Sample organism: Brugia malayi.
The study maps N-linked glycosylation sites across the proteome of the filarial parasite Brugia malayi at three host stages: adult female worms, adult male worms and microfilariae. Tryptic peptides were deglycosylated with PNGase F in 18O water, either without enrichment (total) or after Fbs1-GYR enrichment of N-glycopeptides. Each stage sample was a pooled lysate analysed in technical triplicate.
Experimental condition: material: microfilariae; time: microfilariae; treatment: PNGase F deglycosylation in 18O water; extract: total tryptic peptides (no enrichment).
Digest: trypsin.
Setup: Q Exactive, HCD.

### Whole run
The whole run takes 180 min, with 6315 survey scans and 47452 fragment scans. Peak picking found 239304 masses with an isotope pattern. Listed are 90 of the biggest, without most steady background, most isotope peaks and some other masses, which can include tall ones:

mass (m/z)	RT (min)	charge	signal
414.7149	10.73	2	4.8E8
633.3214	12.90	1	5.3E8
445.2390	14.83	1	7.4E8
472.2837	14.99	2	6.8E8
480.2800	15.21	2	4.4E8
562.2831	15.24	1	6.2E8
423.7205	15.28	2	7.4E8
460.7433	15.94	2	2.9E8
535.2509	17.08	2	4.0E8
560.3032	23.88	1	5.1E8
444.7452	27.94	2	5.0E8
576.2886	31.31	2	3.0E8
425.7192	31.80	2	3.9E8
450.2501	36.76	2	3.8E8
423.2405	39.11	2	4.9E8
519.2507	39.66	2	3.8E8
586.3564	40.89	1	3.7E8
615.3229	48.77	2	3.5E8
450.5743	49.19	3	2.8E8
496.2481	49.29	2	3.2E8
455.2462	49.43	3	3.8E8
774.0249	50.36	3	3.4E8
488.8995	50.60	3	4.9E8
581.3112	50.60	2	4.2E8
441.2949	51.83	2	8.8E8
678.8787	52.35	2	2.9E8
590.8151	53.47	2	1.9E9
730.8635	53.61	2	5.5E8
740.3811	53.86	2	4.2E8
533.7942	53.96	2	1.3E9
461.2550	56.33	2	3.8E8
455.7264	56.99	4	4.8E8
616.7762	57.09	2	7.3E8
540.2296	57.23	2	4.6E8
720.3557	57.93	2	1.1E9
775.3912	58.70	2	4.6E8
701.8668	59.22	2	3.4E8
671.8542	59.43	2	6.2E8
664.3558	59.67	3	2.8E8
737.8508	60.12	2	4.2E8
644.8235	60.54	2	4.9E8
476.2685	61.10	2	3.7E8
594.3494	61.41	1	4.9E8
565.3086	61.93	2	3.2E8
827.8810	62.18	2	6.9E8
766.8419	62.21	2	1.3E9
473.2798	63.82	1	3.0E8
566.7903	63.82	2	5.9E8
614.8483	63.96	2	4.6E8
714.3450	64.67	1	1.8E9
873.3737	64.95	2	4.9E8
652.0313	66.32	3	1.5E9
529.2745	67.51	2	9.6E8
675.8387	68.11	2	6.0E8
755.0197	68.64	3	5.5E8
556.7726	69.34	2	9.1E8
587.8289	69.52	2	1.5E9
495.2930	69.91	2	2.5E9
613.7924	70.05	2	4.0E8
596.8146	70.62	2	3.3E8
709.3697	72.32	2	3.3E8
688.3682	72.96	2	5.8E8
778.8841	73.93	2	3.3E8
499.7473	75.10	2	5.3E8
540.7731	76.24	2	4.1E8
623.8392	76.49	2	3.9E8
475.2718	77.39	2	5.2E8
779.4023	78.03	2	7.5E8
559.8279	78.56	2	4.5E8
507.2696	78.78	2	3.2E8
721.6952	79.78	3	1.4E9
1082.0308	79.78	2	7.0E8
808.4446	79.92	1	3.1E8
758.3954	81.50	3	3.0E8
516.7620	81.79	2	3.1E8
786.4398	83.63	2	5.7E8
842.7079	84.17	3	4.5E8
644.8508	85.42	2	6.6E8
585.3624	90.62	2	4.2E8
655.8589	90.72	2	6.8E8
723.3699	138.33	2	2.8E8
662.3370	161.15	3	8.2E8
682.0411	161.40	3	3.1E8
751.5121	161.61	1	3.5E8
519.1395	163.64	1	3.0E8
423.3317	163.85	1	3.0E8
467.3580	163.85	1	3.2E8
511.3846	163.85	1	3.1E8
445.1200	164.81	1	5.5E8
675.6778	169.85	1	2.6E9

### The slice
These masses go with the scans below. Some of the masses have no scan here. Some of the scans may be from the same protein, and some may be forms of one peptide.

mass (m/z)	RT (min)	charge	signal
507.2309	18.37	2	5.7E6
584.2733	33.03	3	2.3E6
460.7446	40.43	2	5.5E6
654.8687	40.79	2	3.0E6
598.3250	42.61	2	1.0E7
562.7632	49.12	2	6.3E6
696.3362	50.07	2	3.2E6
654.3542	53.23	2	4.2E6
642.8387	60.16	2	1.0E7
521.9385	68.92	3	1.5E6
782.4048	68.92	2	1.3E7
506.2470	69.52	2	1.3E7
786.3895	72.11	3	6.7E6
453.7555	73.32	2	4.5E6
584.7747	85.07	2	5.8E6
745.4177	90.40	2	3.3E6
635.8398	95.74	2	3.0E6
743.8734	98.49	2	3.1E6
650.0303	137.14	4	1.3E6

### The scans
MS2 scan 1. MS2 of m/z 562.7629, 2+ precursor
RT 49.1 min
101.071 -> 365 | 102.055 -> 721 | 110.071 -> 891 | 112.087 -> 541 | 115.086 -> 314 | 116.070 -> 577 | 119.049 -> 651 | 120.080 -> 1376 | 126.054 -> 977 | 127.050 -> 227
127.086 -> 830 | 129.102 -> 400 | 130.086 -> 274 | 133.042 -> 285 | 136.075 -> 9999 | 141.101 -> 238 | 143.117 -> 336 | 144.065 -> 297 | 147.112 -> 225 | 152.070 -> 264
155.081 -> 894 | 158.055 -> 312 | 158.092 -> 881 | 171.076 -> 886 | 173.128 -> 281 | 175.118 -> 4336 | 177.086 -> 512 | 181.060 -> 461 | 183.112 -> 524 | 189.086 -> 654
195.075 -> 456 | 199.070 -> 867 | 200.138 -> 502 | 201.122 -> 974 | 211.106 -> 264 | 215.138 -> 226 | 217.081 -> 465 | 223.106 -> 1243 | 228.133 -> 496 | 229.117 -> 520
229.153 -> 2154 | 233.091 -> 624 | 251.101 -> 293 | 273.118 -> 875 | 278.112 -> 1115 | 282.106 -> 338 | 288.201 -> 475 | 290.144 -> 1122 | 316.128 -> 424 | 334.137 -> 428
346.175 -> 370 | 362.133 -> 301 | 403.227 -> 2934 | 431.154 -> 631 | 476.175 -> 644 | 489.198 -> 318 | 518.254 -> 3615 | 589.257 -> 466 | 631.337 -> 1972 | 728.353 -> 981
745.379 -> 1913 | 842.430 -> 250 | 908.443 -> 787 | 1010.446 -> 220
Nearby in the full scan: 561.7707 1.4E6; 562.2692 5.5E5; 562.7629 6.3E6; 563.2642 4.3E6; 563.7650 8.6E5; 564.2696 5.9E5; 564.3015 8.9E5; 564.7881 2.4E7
Leading candidate: ESYNLDIDR, probability 99%
From: Bm4358 (A0A7I4KH49)
Explained peaks: a1+ = 102.055, R-NH3 immonium = 112.087, Y immonium = 136.075, y1-NH3+ = 158.092, y1+ = 175.118, a2+ = 189.086, b2-H2O+ = 199.070, internal NL-CO = 200.138, internal LD-CO = 201.122, b2+ = 217.081, internal SY-CO = 223.106, internal NL = 228.133, internal LD = 229.117, internal SY-H2O = 233.091, internal SY = 251.101, y2-NH3+ = 273.118, internal YN = 278.112, y2+ = 290.144, b3-H2O+ = 362.133, y3+ = 403.227, b4-H2O+ = 476.175, y4+ = 518.254, b5-H2O+ = 589.257, y5+ = 631.337, y6-NH3+ = 728.353, y6+ = 745.379, y7+ = 908.443

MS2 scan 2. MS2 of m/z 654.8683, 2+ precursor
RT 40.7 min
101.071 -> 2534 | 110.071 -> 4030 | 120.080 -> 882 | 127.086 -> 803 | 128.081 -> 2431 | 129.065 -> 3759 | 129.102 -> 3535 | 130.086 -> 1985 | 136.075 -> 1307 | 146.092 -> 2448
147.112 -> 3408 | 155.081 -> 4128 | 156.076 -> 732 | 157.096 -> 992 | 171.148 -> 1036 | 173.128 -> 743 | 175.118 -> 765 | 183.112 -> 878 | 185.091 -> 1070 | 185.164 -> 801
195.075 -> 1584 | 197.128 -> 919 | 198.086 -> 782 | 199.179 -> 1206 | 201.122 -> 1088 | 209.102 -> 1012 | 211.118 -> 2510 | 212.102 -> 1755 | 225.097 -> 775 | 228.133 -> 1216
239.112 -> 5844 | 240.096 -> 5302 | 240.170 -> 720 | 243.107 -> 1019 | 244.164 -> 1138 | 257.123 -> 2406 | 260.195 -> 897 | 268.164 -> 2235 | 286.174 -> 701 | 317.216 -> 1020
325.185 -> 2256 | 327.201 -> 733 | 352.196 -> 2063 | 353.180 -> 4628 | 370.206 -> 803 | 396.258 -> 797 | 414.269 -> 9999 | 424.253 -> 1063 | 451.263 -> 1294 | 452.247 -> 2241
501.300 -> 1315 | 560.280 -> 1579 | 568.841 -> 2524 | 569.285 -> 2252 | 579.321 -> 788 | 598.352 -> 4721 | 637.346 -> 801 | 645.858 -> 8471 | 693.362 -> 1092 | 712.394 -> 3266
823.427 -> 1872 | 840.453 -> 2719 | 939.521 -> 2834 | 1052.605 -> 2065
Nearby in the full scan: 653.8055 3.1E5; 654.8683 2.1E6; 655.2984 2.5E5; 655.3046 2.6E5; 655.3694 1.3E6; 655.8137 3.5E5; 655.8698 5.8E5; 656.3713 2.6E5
Leading candidate: QQIVQNPSPGLK, probability 99%
From: Bm4358 (A0A7I4KH49)
Explained peaks: a1+ = 101.071, internal PG-CO = 127.086, y1-H2O+ = 129.102, y1-NH3+ = 130.086, y1+ = 147.112, internal PG = 155.081, internal PS-CO = 157.096, internal PS = 185.091, internal NP = 212.102, internal VQ = 228.133, b2-H2O+ = 239.112, b2-NH3+ = 240.096, internal QN = 243.107, b2+ = 257.123, y2+ = 260.195, internal PGL = 268.164, y3+ = 317.216, b3-H2O+ = 352.196, b3-NH3+ = 353.180, b3+ = 370.206, y4-H2O+ = 396.258, y4+ = 414.269, b4-H2O+ = 451.263, b4-NH3+ = 452.247, y5+ = 501.300, b5-H2O+ = 579.321, y6+ = 598.352, parent-H2O++ = 645.858, b6-H2O+ = 693.362, y7+ = 712.394, y8-NH3+ = 823.427, y8+ = 840.453, y9+ = 939.521, y10+ = 1052.605

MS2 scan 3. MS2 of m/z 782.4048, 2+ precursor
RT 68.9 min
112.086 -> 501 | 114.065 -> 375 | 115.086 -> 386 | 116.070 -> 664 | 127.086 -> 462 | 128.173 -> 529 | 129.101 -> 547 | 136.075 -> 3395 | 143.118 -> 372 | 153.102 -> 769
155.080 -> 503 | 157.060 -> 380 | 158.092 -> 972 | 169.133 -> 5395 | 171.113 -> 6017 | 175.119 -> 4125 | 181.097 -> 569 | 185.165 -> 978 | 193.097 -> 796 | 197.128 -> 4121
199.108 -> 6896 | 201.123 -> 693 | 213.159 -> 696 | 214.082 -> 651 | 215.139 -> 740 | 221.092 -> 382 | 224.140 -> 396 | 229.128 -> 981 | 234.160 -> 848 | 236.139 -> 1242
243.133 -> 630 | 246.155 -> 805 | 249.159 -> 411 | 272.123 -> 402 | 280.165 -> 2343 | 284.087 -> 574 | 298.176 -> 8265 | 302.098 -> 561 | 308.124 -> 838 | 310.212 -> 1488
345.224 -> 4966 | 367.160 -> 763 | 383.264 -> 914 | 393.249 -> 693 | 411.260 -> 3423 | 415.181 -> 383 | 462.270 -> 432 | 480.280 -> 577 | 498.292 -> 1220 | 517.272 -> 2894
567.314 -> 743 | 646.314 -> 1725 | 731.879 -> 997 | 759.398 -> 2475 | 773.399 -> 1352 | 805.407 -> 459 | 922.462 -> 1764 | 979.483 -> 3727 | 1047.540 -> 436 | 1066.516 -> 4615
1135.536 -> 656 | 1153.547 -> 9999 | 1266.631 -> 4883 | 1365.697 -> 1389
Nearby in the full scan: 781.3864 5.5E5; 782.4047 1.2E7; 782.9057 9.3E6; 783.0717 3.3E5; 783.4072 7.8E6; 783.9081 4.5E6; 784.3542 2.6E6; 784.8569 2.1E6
Leading candidate: TPVLSSGYLEGDVAR, probability 99%
From: Bm4358 (A0A7I4KH49)
Explained peaks: R-NH3 immonium = 112.086, Y immonium = 136.075, y1-NH3+ = 158.092, internal PV-CO = 169.133, a2+ = 171.113, y1+ = 175.119, b2-H2O+ = 181.097, internal VL-CO = 185.165, internal GY-CO = 193.097, internal PV = 197.128, b2+ = 199.108, internal LS = 201.123, internal VL = 213.159, internal LE-CO = 215.139, internal GY = 221.092, y2-NH3+ = 229.128, internal LE = 243.133, y2+ = 246.155, internal GDV = 272.123, b3-H2O+ = 280.165, internal EGD-H2O = 284.087, b3+ = 298.176, internal EGD = 302.098, internal SGY = 308.124, internal PVL = 310.212, y3+ = 345.224, a4+ = 383.264, b4-H2O+ = 393.249, b4+ = 411.260, internal LEGD = 415.181, b5-H2O+ = 480.280, b5+ = 498.292, y5+ = 517.272, b6-H2O+ = 567.314, y6+ = 646.314, y14++ = 731.879, y7+ = 759.398, parent-H2O++ = 773.399, b8+ = 805.407, y8+ = 922.462, y9+ = 979.483, b10+ = 1047.540, y10+ = 1066.516, y11-H2O+ = 1135.536, y11+ = 1153.547, y12+ = 1266.631, y13+ = 1365.697

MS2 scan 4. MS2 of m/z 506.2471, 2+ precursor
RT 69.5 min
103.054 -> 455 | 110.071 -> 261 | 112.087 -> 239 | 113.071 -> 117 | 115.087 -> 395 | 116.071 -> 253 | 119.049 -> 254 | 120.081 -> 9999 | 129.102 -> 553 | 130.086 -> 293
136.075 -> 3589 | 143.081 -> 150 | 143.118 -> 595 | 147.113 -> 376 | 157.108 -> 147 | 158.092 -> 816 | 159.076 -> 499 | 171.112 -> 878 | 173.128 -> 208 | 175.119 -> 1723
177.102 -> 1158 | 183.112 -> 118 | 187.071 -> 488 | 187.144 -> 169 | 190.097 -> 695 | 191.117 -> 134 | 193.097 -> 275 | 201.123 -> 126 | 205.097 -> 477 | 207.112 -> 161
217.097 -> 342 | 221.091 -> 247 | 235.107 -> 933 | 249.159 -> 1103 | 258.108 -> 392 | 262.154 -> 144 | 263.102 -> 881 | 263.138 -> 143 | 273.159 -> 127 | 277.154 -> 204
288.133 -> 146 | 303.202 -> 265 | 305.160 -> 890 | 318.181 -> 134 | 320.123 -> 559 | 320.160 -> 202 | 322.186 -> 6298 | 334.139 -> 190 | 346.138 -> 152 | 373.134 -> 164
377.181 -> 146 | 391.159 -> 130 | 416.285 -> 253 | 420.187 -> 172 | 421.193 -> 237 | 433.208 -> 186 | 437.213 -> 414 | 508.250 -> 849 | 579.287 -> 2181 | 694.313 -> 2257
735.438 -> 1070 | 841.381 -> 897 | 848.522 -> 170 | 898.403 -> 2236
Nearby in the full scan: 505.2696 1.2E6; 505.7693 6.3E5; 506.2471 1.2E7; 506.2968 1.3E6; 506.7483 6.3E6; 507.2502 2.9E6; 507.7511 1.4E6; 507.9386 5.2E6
Leading candidate: LGFDAADFR, probability 99%
From: Bm4358 (A0A7I4KH49)
Explained peaks: R-NH3 immonium = 112.087, internal AA-CO = 115.087, F immonium = 120.081, internal AA = 143.081, a2+ = 143.118, y1-H2O+ = 157.108, y1-NH3+ = 158.092, internal DA-CO = 159.076, b2+ = 171.112, y1+ = 175.119, internal GF-CO = 177.102, internal DA = 187.071, internal GF = 205.097, internal FD-CO = 235.107, internal DAA = 258.108, internal FD = 263.102, y2-NH3+ = 305.160, b3+ = 318.181, internal GFD = 320.123, y2+ = 322.186, internal FDA = 334.139, internal DAAD = 373.134, internal GFDA = 391.159, y3-NH3+ = 420.187, y7++ = 421.193, b4+ = 433.208, y3+ = 437.213, y4+ = 508.250, y5+ = 579.287, y6+ = 694.313, y7+ = 841.381, y8+ = 898.403

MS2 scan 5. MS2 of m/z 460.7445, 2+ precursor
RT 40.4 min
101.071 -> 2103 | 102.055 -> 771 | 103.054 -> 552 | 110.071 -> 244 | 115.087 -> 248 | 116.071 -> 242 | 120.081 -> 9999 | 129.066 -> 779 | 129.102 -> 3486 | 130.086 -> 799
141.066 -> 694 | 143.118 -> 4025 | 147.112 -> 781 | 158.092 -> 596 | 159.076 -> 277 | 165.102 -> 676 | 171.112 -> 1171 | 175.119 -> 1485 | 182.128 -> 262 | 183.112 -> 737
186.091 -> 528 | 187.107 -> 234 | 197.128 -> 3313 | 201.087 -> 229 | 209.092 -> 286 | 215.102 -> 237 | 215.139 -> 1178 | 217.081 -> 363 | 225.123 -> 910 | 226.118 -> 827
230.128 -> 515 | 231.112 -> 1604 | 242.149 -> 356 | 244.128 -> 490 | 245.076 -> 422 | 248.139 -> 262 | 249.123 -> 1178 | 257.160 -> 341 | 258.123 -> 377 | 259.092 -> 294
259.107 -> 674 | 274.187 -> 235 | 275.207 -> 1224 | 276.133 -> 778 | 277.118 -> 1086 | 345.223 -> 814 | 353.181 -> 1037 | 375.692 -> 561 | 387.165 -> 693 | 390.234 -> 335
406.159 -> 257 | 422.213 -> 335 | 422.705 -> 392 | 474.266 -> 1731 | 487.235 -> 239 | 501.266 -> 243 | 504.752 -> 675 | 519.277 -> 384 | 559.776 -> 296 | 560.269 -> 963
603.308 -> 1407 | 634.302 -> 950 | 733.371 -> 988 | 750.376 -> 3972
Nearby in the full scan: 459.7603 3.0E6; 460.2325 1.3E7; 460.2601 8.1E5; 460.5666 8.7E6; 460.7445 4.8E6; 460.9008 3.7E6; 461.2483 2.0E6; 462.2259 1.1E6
Leading candidate: AVFEEAVR, probability 99%
From: BMA-MIG-2 (bma-mig-2, A0A0K0J6Q6)
Explained peaks: E immonium = 102.055, F immonium = 120.081, a2+ = 143.118, y1-NH3+ = 158.092, b2+ = 171.112, y1+ = 175.119, internal EA = 201.087, internal FE-CO = 249.123, y2-NH3+ = 257.160, internal EE = 259.092, internal FE-H2O = 259.107, y2+ = 274.187, internal FE = 277.118, y3+ = 345.223, y6++ = 375.692, internal FEE = 406.159, y4+ = 474.266, y5+ = 603.308, y6+ = 750.376
Probable second peptide in the scan: ELQFQVDEDKK (3+, m/z 460.23): y1+ = 147.112, y2+ = 275.207, y3+ = 390.234, y4+ = 519.277, y5+ = 634.302, y6+ = 733.371

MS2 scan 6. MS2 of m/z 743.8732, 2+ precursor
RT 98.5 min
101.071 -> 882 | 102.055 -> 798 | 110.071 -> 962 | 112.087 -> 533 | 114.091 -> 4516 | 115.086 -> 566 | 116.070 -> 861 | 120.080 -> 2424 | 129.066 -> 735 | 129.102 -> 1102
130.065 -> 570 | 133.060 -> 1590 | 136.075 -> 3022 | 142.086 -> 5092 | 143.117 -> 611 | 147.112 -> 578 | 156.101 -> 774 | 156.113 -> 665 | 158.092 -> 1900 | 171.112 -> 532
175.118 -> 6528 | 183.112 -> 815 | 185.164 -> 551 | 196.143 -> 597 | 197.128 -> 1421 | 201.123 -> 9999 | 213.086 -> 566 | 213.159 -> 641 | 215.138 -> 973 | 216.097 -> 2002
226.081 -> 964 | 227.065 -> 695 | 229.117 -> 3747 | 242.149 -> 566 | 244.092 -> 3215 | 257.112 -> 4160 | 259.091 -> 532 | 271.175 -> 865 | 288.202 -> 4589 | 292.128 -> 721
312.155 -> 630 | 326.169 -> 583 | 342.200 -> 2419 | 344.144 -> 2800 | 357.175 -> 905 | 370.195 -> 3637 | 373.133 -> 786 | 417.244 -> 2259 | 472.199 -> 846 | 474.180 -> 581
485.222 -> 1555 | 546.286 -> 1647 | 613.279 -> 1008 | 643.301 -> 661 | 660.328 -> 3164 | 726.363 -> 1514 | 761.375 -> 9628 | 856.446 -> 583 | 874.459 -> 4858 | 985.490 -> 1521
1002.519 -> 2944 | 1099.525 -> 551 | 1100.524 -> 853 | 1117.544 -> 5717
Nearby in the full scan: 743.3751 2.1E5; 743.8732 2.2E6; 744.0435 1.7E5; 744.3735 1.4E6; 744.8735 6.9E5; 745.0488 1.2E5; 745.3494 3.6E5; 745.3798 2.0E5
Leading candidate: [Acetyl]-VDIDQLTNEEIR, probability 99%
From: Bm5037 (Bm5037, A0A0H5SSD3)
Explained peaks: Q immonium = 101.071, E immonium = 102.055, R-NH3 immonium = 112.087, a1+ = 114.091, b1+ = 142.086, y1-NH3+ = 158.092, y1+ = 175.118, internal LT-H2O = 197.128, internal LT = 215.138, internal TN = 216.097, a2+ = 229.117, internal QL = 242.149, internal DQ = 244.092, b2+ = 257.112, internal EE = 259.091, y2-NH3+ = 271.175, y2+ = 288.202, a3+ = 342.200, internal DID = 344.144, internal IDQ = 357.175, b3+ = 370.195, internal NEE = 373.133, y3+ = 417.244, internal DIDQ = 472.199, internal TNEE = 474.180, b4+ = 485.222, y4+ = 546.286, b5+ = 613.279, y5-NH3+ = 643.301, y5+ = 660.328, b6+ = 726.363, y6+ = 761.375, y7-H2O+ = 856.446, y7+ = 874.459, y8-NH3+ = 985.490, y8+ = 1002.519, y9-H2O+ = 1099.525, y9-NH3+ = 1100.524, y9+ = 1117.544

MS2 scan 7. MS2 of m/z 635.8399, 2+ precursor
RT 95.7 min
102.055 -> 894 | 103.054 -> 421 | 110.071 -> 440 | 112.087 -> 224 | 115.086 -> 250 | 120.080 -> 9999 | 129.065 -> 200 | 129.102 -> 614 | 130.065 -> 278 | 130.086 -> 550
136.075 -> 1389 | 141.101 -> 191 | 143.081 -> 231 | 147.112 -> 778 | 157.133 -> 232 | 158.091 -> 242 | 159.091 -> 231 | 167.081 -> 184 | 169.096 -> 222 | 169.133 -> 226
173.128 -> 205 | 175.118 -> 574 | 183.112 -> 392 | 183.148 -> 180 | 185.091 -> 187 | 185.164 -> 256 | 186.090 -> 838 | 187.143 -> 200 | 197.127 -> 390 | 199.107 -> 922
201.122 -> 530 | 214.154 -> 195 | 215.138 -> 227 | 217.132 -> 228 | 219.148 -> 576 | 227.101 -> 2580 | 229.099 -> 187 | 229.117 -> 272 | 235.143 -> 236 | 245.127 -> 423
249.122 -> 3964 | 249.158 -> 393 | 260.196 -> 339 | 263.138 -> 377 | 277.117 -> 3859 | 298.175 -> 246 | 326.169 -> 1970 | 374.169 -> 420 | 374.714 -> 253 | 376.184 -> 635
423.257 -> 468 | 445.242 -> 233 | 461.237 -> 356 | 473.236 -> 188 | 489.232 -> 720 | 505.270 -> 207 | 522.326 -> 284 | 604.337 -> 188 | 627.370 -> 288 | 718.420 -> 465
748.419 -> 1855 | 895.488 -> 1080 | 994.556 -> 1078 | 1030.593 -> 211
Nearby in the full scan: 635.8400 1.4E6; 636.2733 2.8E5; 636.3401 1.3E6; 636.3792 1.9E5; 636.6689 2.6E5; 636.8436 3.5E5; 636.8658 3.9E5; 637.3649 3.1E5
Leading candidate: FEVFPEVYIK, probability 99%
From: Bm4358 (A0A7I4KH49)
Explained peaks: E immonium = 102.055, F immonium = 120.080, y1-H2O+ = 129.102, y1-NH3+ = 130.086, Y immonium = 136.075, y1+ = 147.112, internal PE-CO = 199.107, internal EV-CO = 201.122, internal FP-CO = 217.132, internal PE = 227.101, internal EV = 229.117, internal VY-CO = 235.143, internal FP = 245.127, a2+ = 249.122, y2+ = 260.196, internal VY = 263.138, b2+ = 277.117, internal PEV = 326.169, internal FPE = 374.169, y6++ = 374.714, b3+ = 376.184, y3+ = 423.257, internal EVFP = 473.236, internal PEVY = 489.232, y4+ = 522.326, y6+ = 748.419, y7+ = 895.488, y8+ = 994.556

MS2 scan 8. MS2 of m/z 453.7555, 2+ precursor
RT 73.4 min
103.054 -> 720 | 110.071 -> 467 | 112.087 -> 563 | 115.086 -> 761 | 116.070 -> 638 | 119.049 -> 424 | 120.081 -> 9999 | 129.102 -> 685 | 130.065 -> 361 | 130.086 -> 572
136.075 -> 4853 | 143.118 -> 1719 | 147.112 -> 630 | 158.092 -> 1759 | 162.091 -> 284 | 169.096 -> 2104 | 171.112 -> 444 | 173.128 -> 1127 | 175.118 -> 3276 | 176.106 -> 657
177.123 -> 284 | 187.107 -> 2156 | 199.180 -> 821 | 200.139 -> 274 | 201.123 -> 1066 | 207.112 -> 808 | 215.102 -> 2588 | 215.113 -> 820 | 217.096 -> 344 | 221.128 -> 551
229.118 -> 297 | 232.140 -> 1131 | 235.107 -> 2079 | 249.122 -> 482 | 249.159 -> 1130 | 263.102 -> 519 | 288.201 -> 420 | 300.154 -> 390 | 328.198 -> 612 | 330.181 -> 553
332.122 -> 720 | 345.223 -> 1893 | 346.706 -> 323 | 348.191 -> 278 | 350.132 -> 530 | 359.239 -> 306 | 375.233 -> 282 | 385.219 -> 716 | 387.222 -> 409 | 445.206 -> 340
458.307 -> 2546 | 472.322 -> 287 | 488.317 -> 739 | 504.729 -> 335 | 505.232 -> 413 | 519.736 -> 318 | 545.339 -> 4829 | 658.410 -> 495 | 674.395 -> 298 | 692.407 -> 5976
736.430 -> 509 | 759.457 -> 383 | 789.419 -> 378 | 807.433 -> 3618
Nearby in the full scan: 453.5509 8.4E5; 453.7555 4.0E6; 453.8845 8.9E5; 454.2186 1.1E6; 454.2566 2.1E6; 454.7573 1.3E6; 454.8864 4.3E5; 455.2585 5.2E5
Leading candidate: VDFSLLGR, probability 99%
From: Bm4358 (A0A7I4KH49)
Explained peaks: R-NH3 immonium = 112.087, F immonium = 120.081, internal LG-CO = 143.118, y1-NH3+ = 158.092, internal LG = 171.112, internal SL-CO = 173.128, y1+ = 175.118, a2+ = 187.107, internal SL = 201.123, internal FS-CO = 207.112, b2+ = 215.102, y2-NH3+ = 215.113, internal FS-H2O = 217.096, y2+ = 232.140, internal FS = 235.107, internal DF = 263.102, y3-NH3+ = 328.198, internal FSL-H2O = 330.181, internal DFS-H2O = 332.122, y3+ = 345.223, y6++ = 346.706, internal FSL = 348.191, internal DFS = 350.132, y4+ = 458.307, y5+ = 545.339, y6-H2O+ = 674.395, y6+ = 692.407, y7-H2O+ = 789.419, y7+ = 807.433

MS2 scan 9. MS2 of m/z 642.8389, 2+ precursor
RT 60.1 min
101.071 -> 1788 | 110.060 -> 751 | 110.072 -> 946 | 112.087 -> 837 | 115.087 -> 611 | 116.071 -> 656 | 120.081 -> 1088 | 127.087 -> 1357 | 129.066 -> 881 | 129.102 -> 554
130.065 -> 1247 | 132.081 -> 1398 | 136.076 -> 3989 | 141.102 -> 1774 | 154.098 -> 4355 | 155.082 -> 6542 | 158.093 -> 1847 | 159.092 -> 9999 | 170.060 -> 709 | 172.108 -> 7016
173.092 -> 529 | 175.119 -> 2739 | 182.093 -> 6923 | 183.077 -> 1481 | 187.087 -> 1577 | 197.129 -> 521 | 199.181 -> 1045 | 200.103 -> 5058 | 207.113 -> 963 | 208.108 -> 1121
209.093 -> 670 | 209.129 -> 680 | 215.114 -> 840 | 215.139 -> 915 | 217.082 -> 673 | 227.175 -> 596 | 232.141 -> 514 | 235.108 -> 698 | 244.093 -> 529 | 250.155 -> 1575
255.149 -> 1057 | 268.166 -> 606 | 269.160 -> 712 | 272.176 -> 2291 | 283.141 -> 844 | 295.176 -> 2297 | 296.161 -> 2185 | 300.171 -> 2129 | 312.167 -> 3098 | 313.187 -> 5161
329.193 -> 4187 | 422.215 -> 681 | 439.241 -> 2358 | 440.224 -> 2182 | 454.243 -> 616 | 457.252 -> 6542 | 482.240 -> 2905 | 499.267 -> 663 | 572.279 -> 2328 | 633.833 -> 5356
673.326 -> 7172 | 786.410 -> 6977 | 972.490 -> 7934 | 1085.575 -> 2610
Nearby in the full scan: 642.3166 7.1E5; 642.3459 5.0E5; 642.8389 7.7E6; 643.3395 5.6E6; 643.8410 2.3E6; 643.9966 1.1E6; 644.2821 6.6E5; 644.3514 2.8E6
Leading candidate: QAIWLTDQPGR, probability 99%
From: Bm4358 (A0A7I4KH49)
Explained peaks: a1+ = 101.071, R-NH3 immonium = 112.087, internal PG-CO = 127.087, internal PG = 155.082, y1-NH3+ = 158.093, W immonium = 159.092, a2+ = 172.108, y1+ = 175.119, b2-H2O+ = 182.093, b2-NH3+ = 183.077, internal LT-H2O = 197.129, b2+ = 200.103, y2-NH3+ = 215.114, internal LT = 215.139, internal TD = 217.082, y2+ = 232.141, internal DQ = 244.093, internal IW-CO = 272.176, internal QPG = 283.141, b3-H2O+ = 295.176, b3-NH3+ = 296.161, internal IW = 300.171, y3-NH3+ = 312.167, b3+ = 313.187, y3+ = 329.193, y4-H2O+ = 439.241, y4-NH3+ = 440.224, y4+ = 457.252, b4-NH3+ = 482.240, b4+ = 499.267, y5+ = 572.279, parent-H2O++ = 633.833, y6+ = 673.326, y7+ = 786.410, y8+ = 972.490, y9+ = 1085.575

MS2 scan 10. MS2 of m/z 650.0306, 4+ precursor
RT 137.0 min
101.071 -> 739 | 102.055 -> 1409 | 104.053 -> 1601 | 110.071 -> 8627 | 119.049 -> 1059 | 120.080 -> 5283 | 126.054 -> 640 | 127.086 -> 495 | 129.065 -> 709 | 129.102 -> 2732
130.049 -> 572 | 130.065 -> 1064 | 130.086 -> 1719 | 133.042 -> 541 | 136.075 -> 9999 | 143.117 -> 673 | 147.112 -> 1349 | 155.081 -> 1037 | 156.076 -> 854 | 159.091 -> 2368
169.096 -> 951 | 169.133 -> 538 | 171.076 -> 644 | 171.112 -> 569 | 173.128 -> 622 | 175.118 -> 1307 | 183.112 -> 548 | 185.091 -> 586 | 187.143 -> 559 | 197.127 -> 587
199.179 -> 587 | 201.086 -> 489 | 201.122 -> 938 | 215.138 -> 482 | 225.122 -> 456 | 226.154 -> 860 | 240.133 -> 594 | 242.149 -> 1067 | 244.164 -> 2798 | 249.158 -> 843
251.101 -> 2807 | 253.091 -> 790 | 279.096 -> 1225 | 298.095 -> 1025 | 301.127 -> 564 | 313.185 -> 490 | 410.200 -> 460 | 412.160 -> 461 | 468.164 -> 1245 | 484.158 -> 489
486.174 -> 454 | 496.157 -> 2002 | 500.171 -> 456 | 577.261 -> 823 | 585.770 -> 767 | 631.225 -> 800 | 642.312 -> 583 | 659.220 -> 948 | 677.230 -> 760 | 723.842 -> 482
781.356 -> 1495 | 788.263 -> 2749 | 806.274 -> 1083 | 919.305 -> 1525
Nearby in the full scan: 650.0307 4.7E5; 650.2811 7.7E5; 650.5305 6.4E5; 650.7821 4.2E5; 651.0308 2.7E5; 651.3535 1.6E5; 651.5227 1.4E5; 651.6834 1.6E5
Leading candidate: ESC[Carbamidomethyl]HYEMVDYIQALDHC[Carbamidomethyl]AMPK, probability 90%
From: Cytochrome b-c1 complex subunit 6 (Bm6047, A0A0H5SHJ5)
Explained peaks: Q immonium = 101.071, a1+ = 102.055, M immonium = 104.053, H immonium = 110.071, y1-H2O+ = 129.102, y1-NH3+ = 130.086, C(cam) immonium = 133.042, Y immonium = 136.075, y1+ = 147.112, y2-H2O+ = 226.154, internal IQ = 242.149, y2+ = 244.164, internal DY-CO = 251.101, internal DH = 253.091, internal DY = 279.096, internal C[Carbamidomethyl]H = 298.095, internal HY = 301.127, internal IQA = 313.185, internal DHC[Carbamidomethyl]A = 484.158, b4-H2O+ = 496.157, internal HC[Carbamidomethyl]AM = 500.171, y10-NH3++ = 577.261, y10++ = 585.770, y11++ = 642.312, b5-H2O+ = 659.220, b5+ = 677.230, y12++ = 723.842, y13++ = 781.356, b6-H2O+ = 788.263, b6+ = 806.274, b7-H2O+ = 919.305

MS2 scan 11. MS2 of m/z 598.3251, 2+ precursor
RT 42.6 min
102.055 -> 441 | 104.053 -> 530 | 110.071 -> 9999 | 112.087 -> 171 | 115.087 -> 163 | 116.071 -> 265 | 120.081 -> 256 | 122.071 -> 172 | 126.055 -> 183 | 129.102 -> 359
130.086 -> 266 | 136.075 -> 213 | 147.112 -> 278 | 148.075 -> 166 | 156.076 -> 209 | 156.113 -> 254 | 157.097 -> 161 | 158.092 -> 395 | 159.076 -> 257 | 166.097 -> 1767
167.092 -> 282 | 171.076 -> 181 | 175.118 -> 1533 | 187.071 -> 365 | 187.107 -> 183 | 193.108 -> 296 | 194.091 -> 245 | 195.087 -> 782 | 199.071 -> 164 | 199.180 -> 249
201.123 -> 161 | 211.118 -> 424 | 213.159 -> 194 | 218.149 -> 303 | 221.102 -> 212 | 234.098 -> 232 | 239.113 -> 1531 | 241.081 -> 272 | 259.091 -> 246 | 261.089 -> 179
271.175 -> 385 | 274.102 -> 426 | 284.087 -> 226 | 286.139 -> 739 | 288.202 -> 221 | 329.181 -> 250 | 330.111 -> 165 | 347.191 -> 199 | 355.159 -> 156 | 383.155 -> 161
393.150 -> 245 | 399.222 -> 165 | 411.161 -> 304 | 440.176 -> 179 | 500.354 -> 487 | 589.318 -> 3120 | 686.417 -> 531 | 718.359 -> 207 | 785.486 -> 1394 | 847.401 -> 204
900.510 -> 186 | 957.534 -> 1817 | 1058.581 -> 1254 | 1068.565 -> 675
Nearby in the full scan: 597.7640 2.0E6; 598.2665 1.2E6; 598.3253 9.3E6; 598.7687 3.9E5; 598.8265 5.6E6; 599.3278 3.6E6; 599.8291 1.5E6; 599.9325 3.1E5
Leading candidate: HTGDVGEVLIR, probability 99%
From: Sm protein F (bma-snr-5, A0A0K0J065)
Explained peaks: E immonium = 102.055, H immonium = 110.071, R-NH3 immonium = 112.087, internal VG-CO = 129.102, internal VG = 157.097, y1-NH3+ = 158.092, internal TG = 159.076, y1+ = 175.118, internal GE = 187.071, a2+ = 211.118, internal VL = 213.159, b2-H2O+ = 221.102, b2+ = 239.113, y2-NH3+ = 271.175, internal TGD = 274.102, internal VGE = 286.139, y2+ = 288.202, b4-H2O+ = 393.150, internal GEVL = 399.222, b4+ = 411.161, y4+ = 500.354, parent-H2O++ = 589.318, y6+ = 686.417, y7+ = 785.486, y8+ = 900.510, y9+ = 957.534, y10+ = 1058.581

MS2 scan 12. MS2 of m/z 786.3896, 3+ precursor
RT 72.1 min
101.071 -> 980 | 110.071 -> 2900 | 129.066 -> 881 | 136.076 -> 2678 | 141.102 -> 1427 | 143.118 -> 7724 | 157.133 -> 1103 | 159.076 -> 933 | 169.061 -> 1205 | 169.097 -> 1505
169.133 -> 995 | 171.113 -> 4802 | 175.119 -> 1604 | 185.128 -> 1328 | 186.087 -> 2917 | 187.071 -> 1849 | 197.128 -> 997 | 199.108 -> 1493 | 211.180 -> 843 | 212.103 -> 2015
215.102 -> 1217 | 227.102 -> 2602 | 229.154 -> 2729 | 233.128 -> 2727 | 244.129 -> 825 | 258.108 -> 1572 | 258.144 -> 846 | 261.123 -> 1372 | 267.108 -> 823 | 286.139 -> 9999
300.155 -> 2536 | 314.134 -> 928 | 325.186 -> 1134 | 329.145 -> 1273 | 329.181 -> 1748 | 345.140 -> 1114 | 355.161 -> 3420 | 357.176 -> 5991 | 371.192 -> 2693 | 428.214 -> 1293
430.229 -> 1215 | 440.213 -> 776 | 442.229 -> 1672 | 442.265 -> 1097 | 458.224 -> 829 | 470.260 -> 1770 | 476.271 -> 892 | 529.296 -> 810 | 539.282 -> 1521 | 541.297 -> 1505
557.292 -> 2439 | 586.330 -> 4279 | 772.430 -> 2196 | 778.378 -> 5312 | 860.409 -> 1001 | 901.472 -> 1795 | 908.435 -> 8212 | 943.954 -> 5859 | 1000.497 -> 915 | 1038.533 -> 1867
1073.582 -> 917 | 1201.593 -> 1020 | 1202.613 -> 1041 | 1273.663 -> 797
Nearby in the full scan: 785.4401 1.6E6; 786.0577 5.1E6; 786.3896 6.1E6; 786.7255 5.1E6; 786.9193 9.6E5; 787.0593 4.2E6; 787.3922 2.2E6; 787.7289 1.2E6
Leading candidate: AVDAIAPYPEQYHESVPNLSR isolated at M+1, probability 99%
From: Bm4358 (A0A7I4KH49)
Explained peaks: Q immonium = 101.071, H immonium = 110.071, Y immonium = 136.076, internal AP-CO = 141.102, a2+ = 143.118, internal AI-CO = 157.133, internal DA-CO = 159.076, internal AP = 169.097, internal VP-CO = 169.133, b2+ = 171.113, y1+ = 175.119, internal AI = 185.128, internal DA = 187.071, internal VP = 197.128, internal PE-CO = 199.108, internal PN = 212.103, internal VD = 215.102, internal PE = 227.102, internal PY-CO = 233.128, internal EQ = 258.108, a3+ = 258.144, internal PY = 261.123, internal HE = 267.108, b3+ = 286.139, internal DAI = 300.155, internal PNL = 325.186, a4+ = 329.181, internal PEQ = 355.161, b4+ = 357.176, internal DAIA = 371.192, a5+ = 442.265, b5+ = 470.260, b6+ = 541.297, y5+ = 586.330, y7+ = 772.430, y13++ = 778.378, y8+ = 901.472, y15++ = 908.435, y16++ = 943.954, y17++ = 1000.497, y9+ = 1038.533, y10+ = 1201.593

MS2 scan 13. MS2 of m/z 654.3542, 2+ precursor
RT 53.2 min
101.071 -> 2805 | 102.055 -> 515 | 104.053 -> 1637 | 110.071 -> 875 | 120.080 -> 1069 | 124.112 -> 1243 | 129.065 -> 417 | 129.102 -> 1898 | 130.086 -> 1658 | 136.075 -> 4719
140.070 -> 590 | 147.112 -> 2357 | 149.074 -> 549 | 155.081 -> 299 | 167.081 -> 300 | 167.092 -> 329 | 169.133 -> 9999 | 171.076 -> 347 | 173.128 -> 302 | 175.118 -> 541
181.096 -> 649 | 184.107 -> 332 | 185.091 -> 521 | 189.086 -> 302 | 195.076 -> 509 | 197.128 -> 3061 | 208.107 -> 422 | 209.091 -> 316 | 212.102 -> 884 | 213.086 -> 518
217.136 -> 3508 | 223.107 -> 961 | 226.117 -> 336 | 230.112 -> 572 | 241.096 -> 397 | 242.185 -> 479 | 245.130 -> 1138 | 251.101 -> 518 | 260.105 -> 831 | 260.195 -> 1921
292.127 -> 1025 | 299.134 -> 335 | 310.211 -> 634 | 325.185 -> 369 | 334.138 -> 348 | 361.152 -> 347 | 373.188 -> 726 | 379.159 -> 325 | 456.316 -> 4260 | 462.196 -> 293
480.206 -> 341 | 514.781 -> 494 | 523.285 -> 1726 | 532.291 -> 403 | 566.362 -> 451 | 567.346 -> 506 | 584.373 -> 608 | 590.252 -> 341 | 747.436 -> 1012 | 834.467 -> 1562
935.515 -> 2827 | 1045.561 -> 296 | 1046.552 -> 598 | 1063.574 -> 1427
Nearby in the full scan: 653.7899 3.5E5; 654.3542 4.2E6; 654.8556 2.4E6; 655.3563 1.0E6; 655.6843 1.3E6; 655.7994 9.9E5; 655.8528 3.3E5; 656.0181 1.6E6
Leading candidate: LMQTSYQPVIK, probability 99%
From: Bm4358 (A0A7I4KH49)
Explained peaks: Q immonium = 101.071, M immonium = 104.053, y1-H2O+ = 129.102, y1-NH3+ = 130.086, Y immonium = 136.075, y1+ = 147.112, internal PV-CO = 169.133, internal TS-H2O = 171.076, internal TS = 189.086, internal PV = 197.128, internal QT-H2O = 212.102, a2+ = 217.136, internal SY-CO = 223.107, internal QP = 226.117, internal QT = 230.112, y2-H2O+ = 242.185, b2+ = 245.130, internal SY = 251.101, internal MQ = 260.105, y2+ = 260.195, internal YQ = 292.127, internal PVI = 310.211, internal QPV = 325.185, internal MQT = 361.152, b3+ = 373.188, internal SYQ = 379.159, y4+ = 456.316, internal QTSY = 480.206, y9-H2O++ = 523.285, y9++ = 532.291, y5-NH3+ = 567.346, y5+ = 584.373, y6+ = 747.436, y7+ = 834.467, y8+ = 935.515, y9-H2O+ = 1045.561, y9-NH3+ = 1046.552, y9+ = 1063.574

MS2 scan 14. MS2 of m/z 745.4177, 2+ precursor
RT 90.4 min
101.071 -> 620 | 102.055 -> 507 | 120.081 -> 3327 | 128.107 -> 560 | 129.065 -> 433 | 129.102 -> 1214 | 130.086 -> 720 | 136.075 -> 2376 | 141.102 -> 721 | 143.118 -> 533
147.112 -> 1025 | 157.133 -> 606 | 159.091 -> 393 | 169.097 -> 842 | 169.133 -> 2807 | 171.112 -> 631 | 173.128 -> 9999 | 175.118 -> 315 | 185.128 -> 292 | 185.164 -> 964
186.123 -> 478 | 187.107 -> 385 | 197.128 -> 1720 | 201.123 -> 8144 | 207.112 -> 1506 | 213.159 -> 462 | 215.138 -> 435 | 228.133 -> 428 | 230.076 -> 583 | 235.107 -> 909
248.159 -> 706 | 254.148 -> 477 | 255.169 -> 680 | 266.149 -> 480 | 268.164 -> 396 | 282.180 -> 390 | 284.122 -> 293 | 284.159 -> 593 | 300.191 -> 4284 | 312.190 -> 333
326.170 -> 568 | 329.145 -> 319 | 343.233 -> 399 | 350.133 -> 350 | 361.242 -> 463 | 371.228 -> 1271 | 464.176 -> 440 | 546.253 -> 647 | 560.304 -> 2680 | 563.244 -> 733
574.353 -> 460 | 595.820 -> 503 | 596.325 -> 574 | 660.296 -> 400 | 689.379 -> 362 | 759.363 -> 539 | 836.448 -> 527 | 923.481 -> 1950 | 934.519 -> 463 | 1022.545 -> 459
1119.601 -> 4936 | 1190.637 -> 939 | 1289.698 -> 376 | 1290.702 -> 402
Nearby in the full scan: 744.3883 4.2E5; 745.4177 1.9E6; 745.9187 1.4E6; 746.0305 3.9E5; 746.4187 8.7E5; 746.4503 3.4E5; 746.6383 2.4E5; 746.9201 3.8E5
Leading candidate: SIVAPVSFDNVLTK, probability 99%
From: BMA-MIG-2 (bma-mig-2, A0A0K0J6Q6)
Explained peaks: F immonium = 120.081, y1-H2O+ = 129.102, y1-NH3+ = 130.086, internal AP-CO = 141.102, internal VA-CO = 143.118, y1+ = 147.112, internal AP = 169.097, internal PV-CO = 169.133, internal VA = 171.112, a2+ = 173.128, internal IV-CO = 185.164, internal VS = 187.107, internal PV = 197.128, b2+ = 201.123, internal SF-CO = 207.112, internal IV = 213.159, internal LT = 215.138, internal DN = 230.076, internal SF = 235.107, y2+ = 248.159, internal PVS-H2O = 266.149, internal VAP = 268.164, b3-H2O+ = 282.180, internal PVS = 284.159, b3+ = 300.191, internal DNV = 329.145, y3-H2O+ = 343.233, internal SFD = 350.133, y3+ = 361.242, b4+ = 371.228, internal SFDN = 464.176, internal PVSFD = 546.253, y10++ = 560.304, y5+ = 574.353, y11++ = 595.820, y11++ iso1 = 596.325, internal PVSFDN = 660.296, y6+ = 689.379, y7+ = 836.448, y8+ = 923.481, y9+ = 1022.545, y10+ = 1119.601, y11+ = 1190.637, y12+ = 1289.698, y12+ iso1 = 1290.702

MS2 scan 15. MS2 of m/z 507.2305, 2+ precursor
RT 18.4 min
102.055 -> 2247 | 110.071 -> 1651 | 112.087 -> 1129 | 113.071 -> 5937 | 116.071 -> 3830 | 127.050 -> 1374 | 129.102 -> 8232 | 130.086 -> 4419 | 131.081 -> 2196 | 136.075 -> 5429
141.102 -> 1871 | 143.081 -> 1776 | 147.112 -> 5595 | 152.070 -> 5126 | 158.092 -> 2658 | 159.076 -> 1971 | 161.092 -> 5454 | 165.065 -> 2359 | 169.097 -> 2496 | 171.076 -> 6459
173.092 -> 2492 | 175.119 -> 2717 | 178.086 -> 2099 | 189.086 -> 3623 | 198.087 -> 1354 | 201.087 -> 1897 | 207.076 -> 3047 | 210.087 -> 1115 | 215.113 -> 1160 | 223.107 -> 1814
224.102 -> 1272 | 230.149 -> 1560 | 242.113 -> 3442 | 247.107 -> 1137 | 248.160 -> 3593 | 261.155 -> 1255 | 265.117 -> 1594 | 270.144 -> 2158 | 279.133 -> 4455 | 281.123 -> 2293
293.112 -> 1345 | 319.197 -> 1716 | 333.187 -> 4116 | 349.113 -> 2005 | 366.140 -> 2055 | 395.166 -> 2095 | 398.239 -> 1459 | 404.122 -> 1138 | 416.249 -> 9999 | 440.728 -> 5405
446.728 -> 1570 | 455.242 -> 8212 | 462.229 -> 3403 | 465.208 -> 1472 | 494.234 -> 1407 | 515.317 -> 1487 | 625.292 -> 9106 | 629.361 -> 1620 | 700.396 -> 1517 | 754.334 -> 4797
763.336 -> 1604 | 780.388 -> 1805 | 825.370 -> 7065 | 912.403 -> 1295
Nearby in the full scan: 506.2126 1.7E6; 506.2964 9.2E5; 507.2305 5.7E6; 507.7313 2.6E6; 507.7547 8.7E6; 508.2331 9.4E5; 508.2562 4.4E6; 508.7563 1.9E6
Leading candidate: TSAEYETGR, probability 99%
From: Bm4358 (A0A7I4KH49)
Explained peaks: E immonium = 102.055, R-NH3 immonium = 112.087, Y immonium = 136.075, y1-NH3+ = 158.092, a2+ = 161.092, b2-H2O+ = 171.076, y1+ = 175.119, b2+ = 189.086, y2-NH3+ = 215.113, y4-NH3++ = 223.107, b3-H2O+ = 242.113, y3+ = 333.187, y4+ = 462.229, y5+ = 625.292, y6+ = 754.334, y7+ = 825.370, y8+ = 912.403

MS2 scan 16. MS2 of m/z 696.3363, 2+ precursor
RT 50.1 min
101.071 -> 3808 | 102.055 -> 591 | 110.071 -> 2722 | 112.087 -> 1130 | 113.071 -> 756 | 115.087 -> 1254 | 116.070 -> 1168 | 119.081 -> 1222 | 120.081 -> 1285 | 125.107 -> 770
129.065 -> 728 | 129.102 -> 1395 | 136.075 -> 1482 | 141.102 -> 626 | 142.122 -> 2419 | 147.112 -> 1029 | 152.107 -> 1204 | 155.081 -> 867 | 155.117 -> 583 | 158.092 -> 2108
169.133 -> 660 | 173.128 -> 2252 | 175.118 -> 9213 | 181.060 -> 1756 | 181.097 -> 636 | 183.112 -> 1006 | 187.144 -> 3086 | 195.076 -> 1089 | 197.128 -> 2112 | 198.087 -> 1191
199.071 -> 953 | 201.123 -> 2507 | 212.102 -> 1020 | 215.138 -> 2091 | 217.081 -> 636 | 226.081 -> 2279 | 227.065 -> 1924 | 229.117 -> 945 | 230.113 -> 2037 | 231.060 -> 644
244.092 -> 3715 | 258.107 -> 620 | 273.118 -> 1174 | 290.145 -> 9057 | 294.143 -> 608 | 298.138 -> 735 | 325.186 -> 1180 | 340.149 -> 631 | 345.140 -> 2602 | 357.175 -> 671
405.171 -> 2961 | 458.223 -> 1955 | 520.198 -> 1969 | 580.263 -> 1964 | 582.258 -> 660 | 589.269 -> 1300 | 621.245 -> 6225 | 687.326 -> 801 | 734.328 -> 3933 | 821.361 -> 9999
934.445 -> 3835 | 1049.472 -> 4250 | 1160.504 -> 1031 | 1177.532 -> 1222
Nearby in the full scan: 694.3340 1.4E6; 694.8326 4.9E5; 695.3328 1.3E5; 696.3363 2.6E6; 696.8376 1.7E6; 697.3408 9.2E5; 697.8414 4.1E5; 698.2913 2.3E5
Leading candidate: LTQDLSITDDDR, probability 99%
From: BMA-PQN-59 (Bma-pqn-59, A0A0K0JIU2)
Explained peaks: Q immonium = 101.071, R-NH3 immonium = 112.087, y1-NH3+ = 158.092, internal LS-CO = 173.128, y1+ = 175.118, internal LS-H2O = 183.112, a2+ = 187.144, b2-H2O+ = 197.128, internal TD-H2O = 199.071, internal LS = 201.123, internal TQ-H2O = 212.102, b2+ = 215.138, internal TD = 217.081, internal DL = 229.117, internal TQ = 230.113, internal DD = 231.060, internal QD = 244.092, y2-NH3+ = 273.118, y2+ = 290.145, b3-H2O+ = 325.186, internal TQD = 345.140, internal QDL = 357.175, y3+ = 405.171, b4+ = 458.223, y4+ = 520.198, y10-H2O++ = 580.263, y10++ = 589.269, y5+ = 621.245, parent-H2O++ = 687.326, y6+ = 734.328, y7+ = 821.361, y8+ = 934.445, y9+ = 1049.472, y10-NH3+ = 1160.504, y10+ = 1177.532

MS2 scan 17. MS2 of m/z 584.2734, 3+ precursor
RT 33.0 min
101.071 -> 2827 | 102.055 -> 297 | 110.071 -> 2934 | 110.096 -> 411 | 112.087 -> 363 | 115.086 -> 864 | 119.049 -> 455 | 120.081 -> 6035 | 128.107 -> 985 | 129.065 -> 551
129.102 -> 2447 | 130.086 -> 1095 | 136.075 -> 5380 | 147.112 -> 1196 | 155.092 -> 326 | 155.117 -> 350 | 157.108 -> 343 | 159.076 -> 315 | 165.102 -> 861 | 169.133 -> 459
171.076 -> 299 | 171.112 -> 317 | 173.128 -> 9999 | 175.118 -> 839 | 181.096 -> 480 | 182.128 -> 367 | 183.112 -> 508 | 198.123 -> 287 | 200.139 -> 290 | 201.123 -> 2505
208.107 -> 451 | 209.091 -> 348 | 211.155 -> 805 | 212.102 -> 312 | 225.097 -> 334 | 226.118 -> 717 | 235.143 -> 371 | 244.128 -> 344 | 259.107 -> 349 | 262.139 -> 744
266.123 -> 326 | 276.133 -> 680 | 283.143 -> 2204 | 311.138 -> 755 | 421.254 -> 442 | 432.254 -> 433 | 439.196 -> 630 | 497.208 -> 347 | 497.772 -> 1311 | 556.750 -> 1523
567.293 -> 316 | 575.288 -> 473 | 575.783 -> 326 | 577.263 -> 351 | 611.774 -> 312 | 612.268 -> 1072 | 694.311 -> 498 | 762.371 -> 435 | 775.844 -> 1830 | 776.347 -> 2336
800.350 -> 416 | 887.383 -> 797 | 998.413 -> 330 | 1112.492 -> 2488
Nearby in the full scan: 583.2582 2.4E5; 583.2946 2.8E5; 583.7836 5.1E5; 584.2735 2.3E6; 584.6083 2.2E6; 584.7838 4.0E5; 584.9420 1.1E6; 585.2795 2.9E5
Leading candidate: TVYFQPQSGSHQEDK, probability 99%
From: Bm4358 (A0A7I4KH49)
Explained peaks: Q immonium = 101.071, E immonium = 102.055, H immonium = 110.071, F immonium = 120.081, y1-H2O+ = 129.102, y1-NH3+ = 130.086, Y immonium = 136.075, y1+ = 147.112, a2+ = 173.128, b2-H2O+ = 183.112, internal QP-CO = 198.123, b2+ = 201.123, internal SH = 225.097, internal QP = 226.118, y2-H2O+ = 244.128, y2+ = 262.139, internal HQ = 266.123, internal FQ = 276.133, internal YF-CO = 283.143, internal YF = 311.138, internal YFQ = 439.196, y10++ = 556.750, y11-H2O++ = 611.774, y11-NH3++ = 612.268, y12++ = 694.311, y13++ = 775.844, y13++ iso1 = 776.347, y7+ = 800.350, y8+ = 887.383, y9-NH3+ = 998.413, y10+ = 1112.492

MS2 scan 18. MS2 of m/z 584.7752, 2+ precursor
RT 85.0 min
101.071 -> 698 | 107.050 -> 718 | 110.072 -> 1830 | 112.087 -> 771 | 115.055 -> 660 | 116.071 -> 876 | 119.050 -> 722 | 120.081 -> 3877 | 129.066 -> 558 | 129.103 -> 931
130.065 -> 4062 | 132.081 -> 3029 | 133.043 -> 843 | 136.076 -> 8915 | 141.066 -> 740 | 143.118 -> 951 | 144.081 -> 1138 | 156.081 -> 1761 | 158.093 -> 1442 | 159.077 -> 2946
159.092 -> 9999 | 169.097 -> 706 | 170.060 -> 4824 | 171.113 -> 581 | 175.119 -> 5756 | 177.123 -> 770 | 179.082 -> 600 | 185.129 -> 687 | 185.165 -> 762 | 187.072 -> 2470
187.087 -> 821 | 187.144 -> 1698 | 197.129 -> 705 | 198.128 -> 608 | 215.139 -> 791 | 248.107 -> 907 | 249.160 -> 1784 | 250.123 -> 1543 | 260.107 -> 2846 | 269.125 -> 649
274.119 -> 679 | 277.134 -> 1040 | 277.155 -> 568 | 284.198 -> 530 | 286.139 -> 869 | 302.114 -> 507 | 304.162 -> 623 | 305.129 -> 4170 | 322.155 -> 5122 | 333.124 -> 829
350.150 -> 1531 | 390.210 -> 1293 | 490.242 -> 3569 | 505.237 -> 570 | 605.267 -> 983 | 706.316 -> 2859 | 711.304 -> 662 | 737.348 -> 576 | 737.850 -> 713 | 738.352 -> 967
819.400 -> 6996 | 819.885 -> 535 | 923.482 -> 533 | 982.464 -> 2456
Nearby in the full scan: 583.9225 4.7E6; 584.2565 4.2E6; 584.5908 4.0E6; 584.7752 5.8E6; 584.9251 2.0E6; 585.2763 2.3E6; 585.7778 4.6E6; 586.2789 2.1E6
Leading candidate: WYLTDWER, probability 99%
From: Bm4358 (A0A7I4KH49)
Explained peaks: R-NH3 immonium = 112.087, Y immonium = 136.076, y1-NH3+ = 158.093, W immonium = 159.092, y1+ = 175.119, internal LT-CO = 187.144, internal LT-H2O = 197.129, internal LT = 215.139, internal YL-CO = 249.160, internal DW-CO = 274.119, internal YL = 277.155, internal DW = 302.114, y2+ = 304.162, a2+ = 322.155, b2+ = 350.150, y3+ = 490.242, y4+ = 605.267, y5+ = 706.316, y6+ = 819.400, y7+ = 982.464

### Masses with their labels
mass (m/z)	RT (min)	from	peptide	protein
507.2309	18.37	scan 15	TSAEYETGR	Bm4358 (A0A7I4KH49)
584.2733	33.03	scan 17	TVYFQPQSGSHQEDK	Bm4358 (A0A7I4KH49)
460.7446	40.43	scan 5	AVFEEAVR	bma-mig-2
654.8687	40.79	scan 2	QQIVQNPSPGLK	Bm4358 (A0A7I4KH49)
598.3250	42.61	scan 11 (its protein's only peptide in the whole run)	HTGDVGEVLIR	bma-snr-5 (rests on one peptide)
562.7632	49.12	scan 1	ESYNLDIDR	Bm4358 (A0A7I4KH49)
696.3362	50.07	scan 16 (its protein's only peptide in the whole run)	LTQDLSITDDDR	Bma-pqn-59 (rests on one peptide)
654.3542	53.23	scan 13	LMQTSYQPVIK	Bm4358 (A0A7I4KH49)
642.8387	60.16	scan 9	QAIWLTDQPGR	Bm4358 (A0A7I4KH49)
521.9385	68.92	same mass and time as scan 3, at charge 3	TPVLSSGYLEGDVAR	Bm4358 (A0A7I4KH49)
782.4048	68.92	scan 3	TPVLSSGYLEGDVAR	Bm4358 (A0A7I4KH49)
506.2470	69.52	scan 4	LGFDAADFR	Bm4358 (A0A7I4KH49)
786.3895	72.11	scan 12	AVDAIAPYPEQYHESVPNLSR isolated at M+1	Bm4358 (A0A7I4KH49)
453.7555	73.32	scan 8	VDFSLLGR	Bm4358 (A0A7I4KH49)
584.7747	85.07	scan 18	WYLTDWER	Bm4358 (A0A7I4KH49)
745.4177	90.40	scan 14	SIVAPVSFDNVLTK	bma-mig-2
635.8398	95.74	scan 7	FEVFPEVYIK	Bm4358 (A0A7I4KH49)
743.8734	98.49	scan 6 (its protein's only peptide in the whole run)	[Acetyl]-VDIDQLTNEEIR	Bm5037 (A0A0H5SSD3) (rests on one peptide)
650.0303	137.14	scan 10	ESC[Carbamidomethyl]HYEMVDYIQALDHC[Carbamidomethyl]AMPK	Cytochrome b-c1 complex subunit 6 (A0A0H5SHJ5)

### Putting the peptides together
- Scans 1, 2, 3, 4, 7, 8, 9, 12, 13, 15, 17 and 18: 12 peptides of Bm4358 (A0A7I4KH49). These scans cover residues 145-156, 265-275, 286-294, 429-443, 568-575, 755-765, 891-898, 993-1001, 1117-1126, 1133-1141, 1254-1268 and 1435-1455 of its 1510 residues.
- Scans 5 and 14: 2 peptides of BMA-MIG-2 (bma-mig-2, A0A0K0J6Q6). These scans cover residues 87-100 and 171-178 of its 195 residues.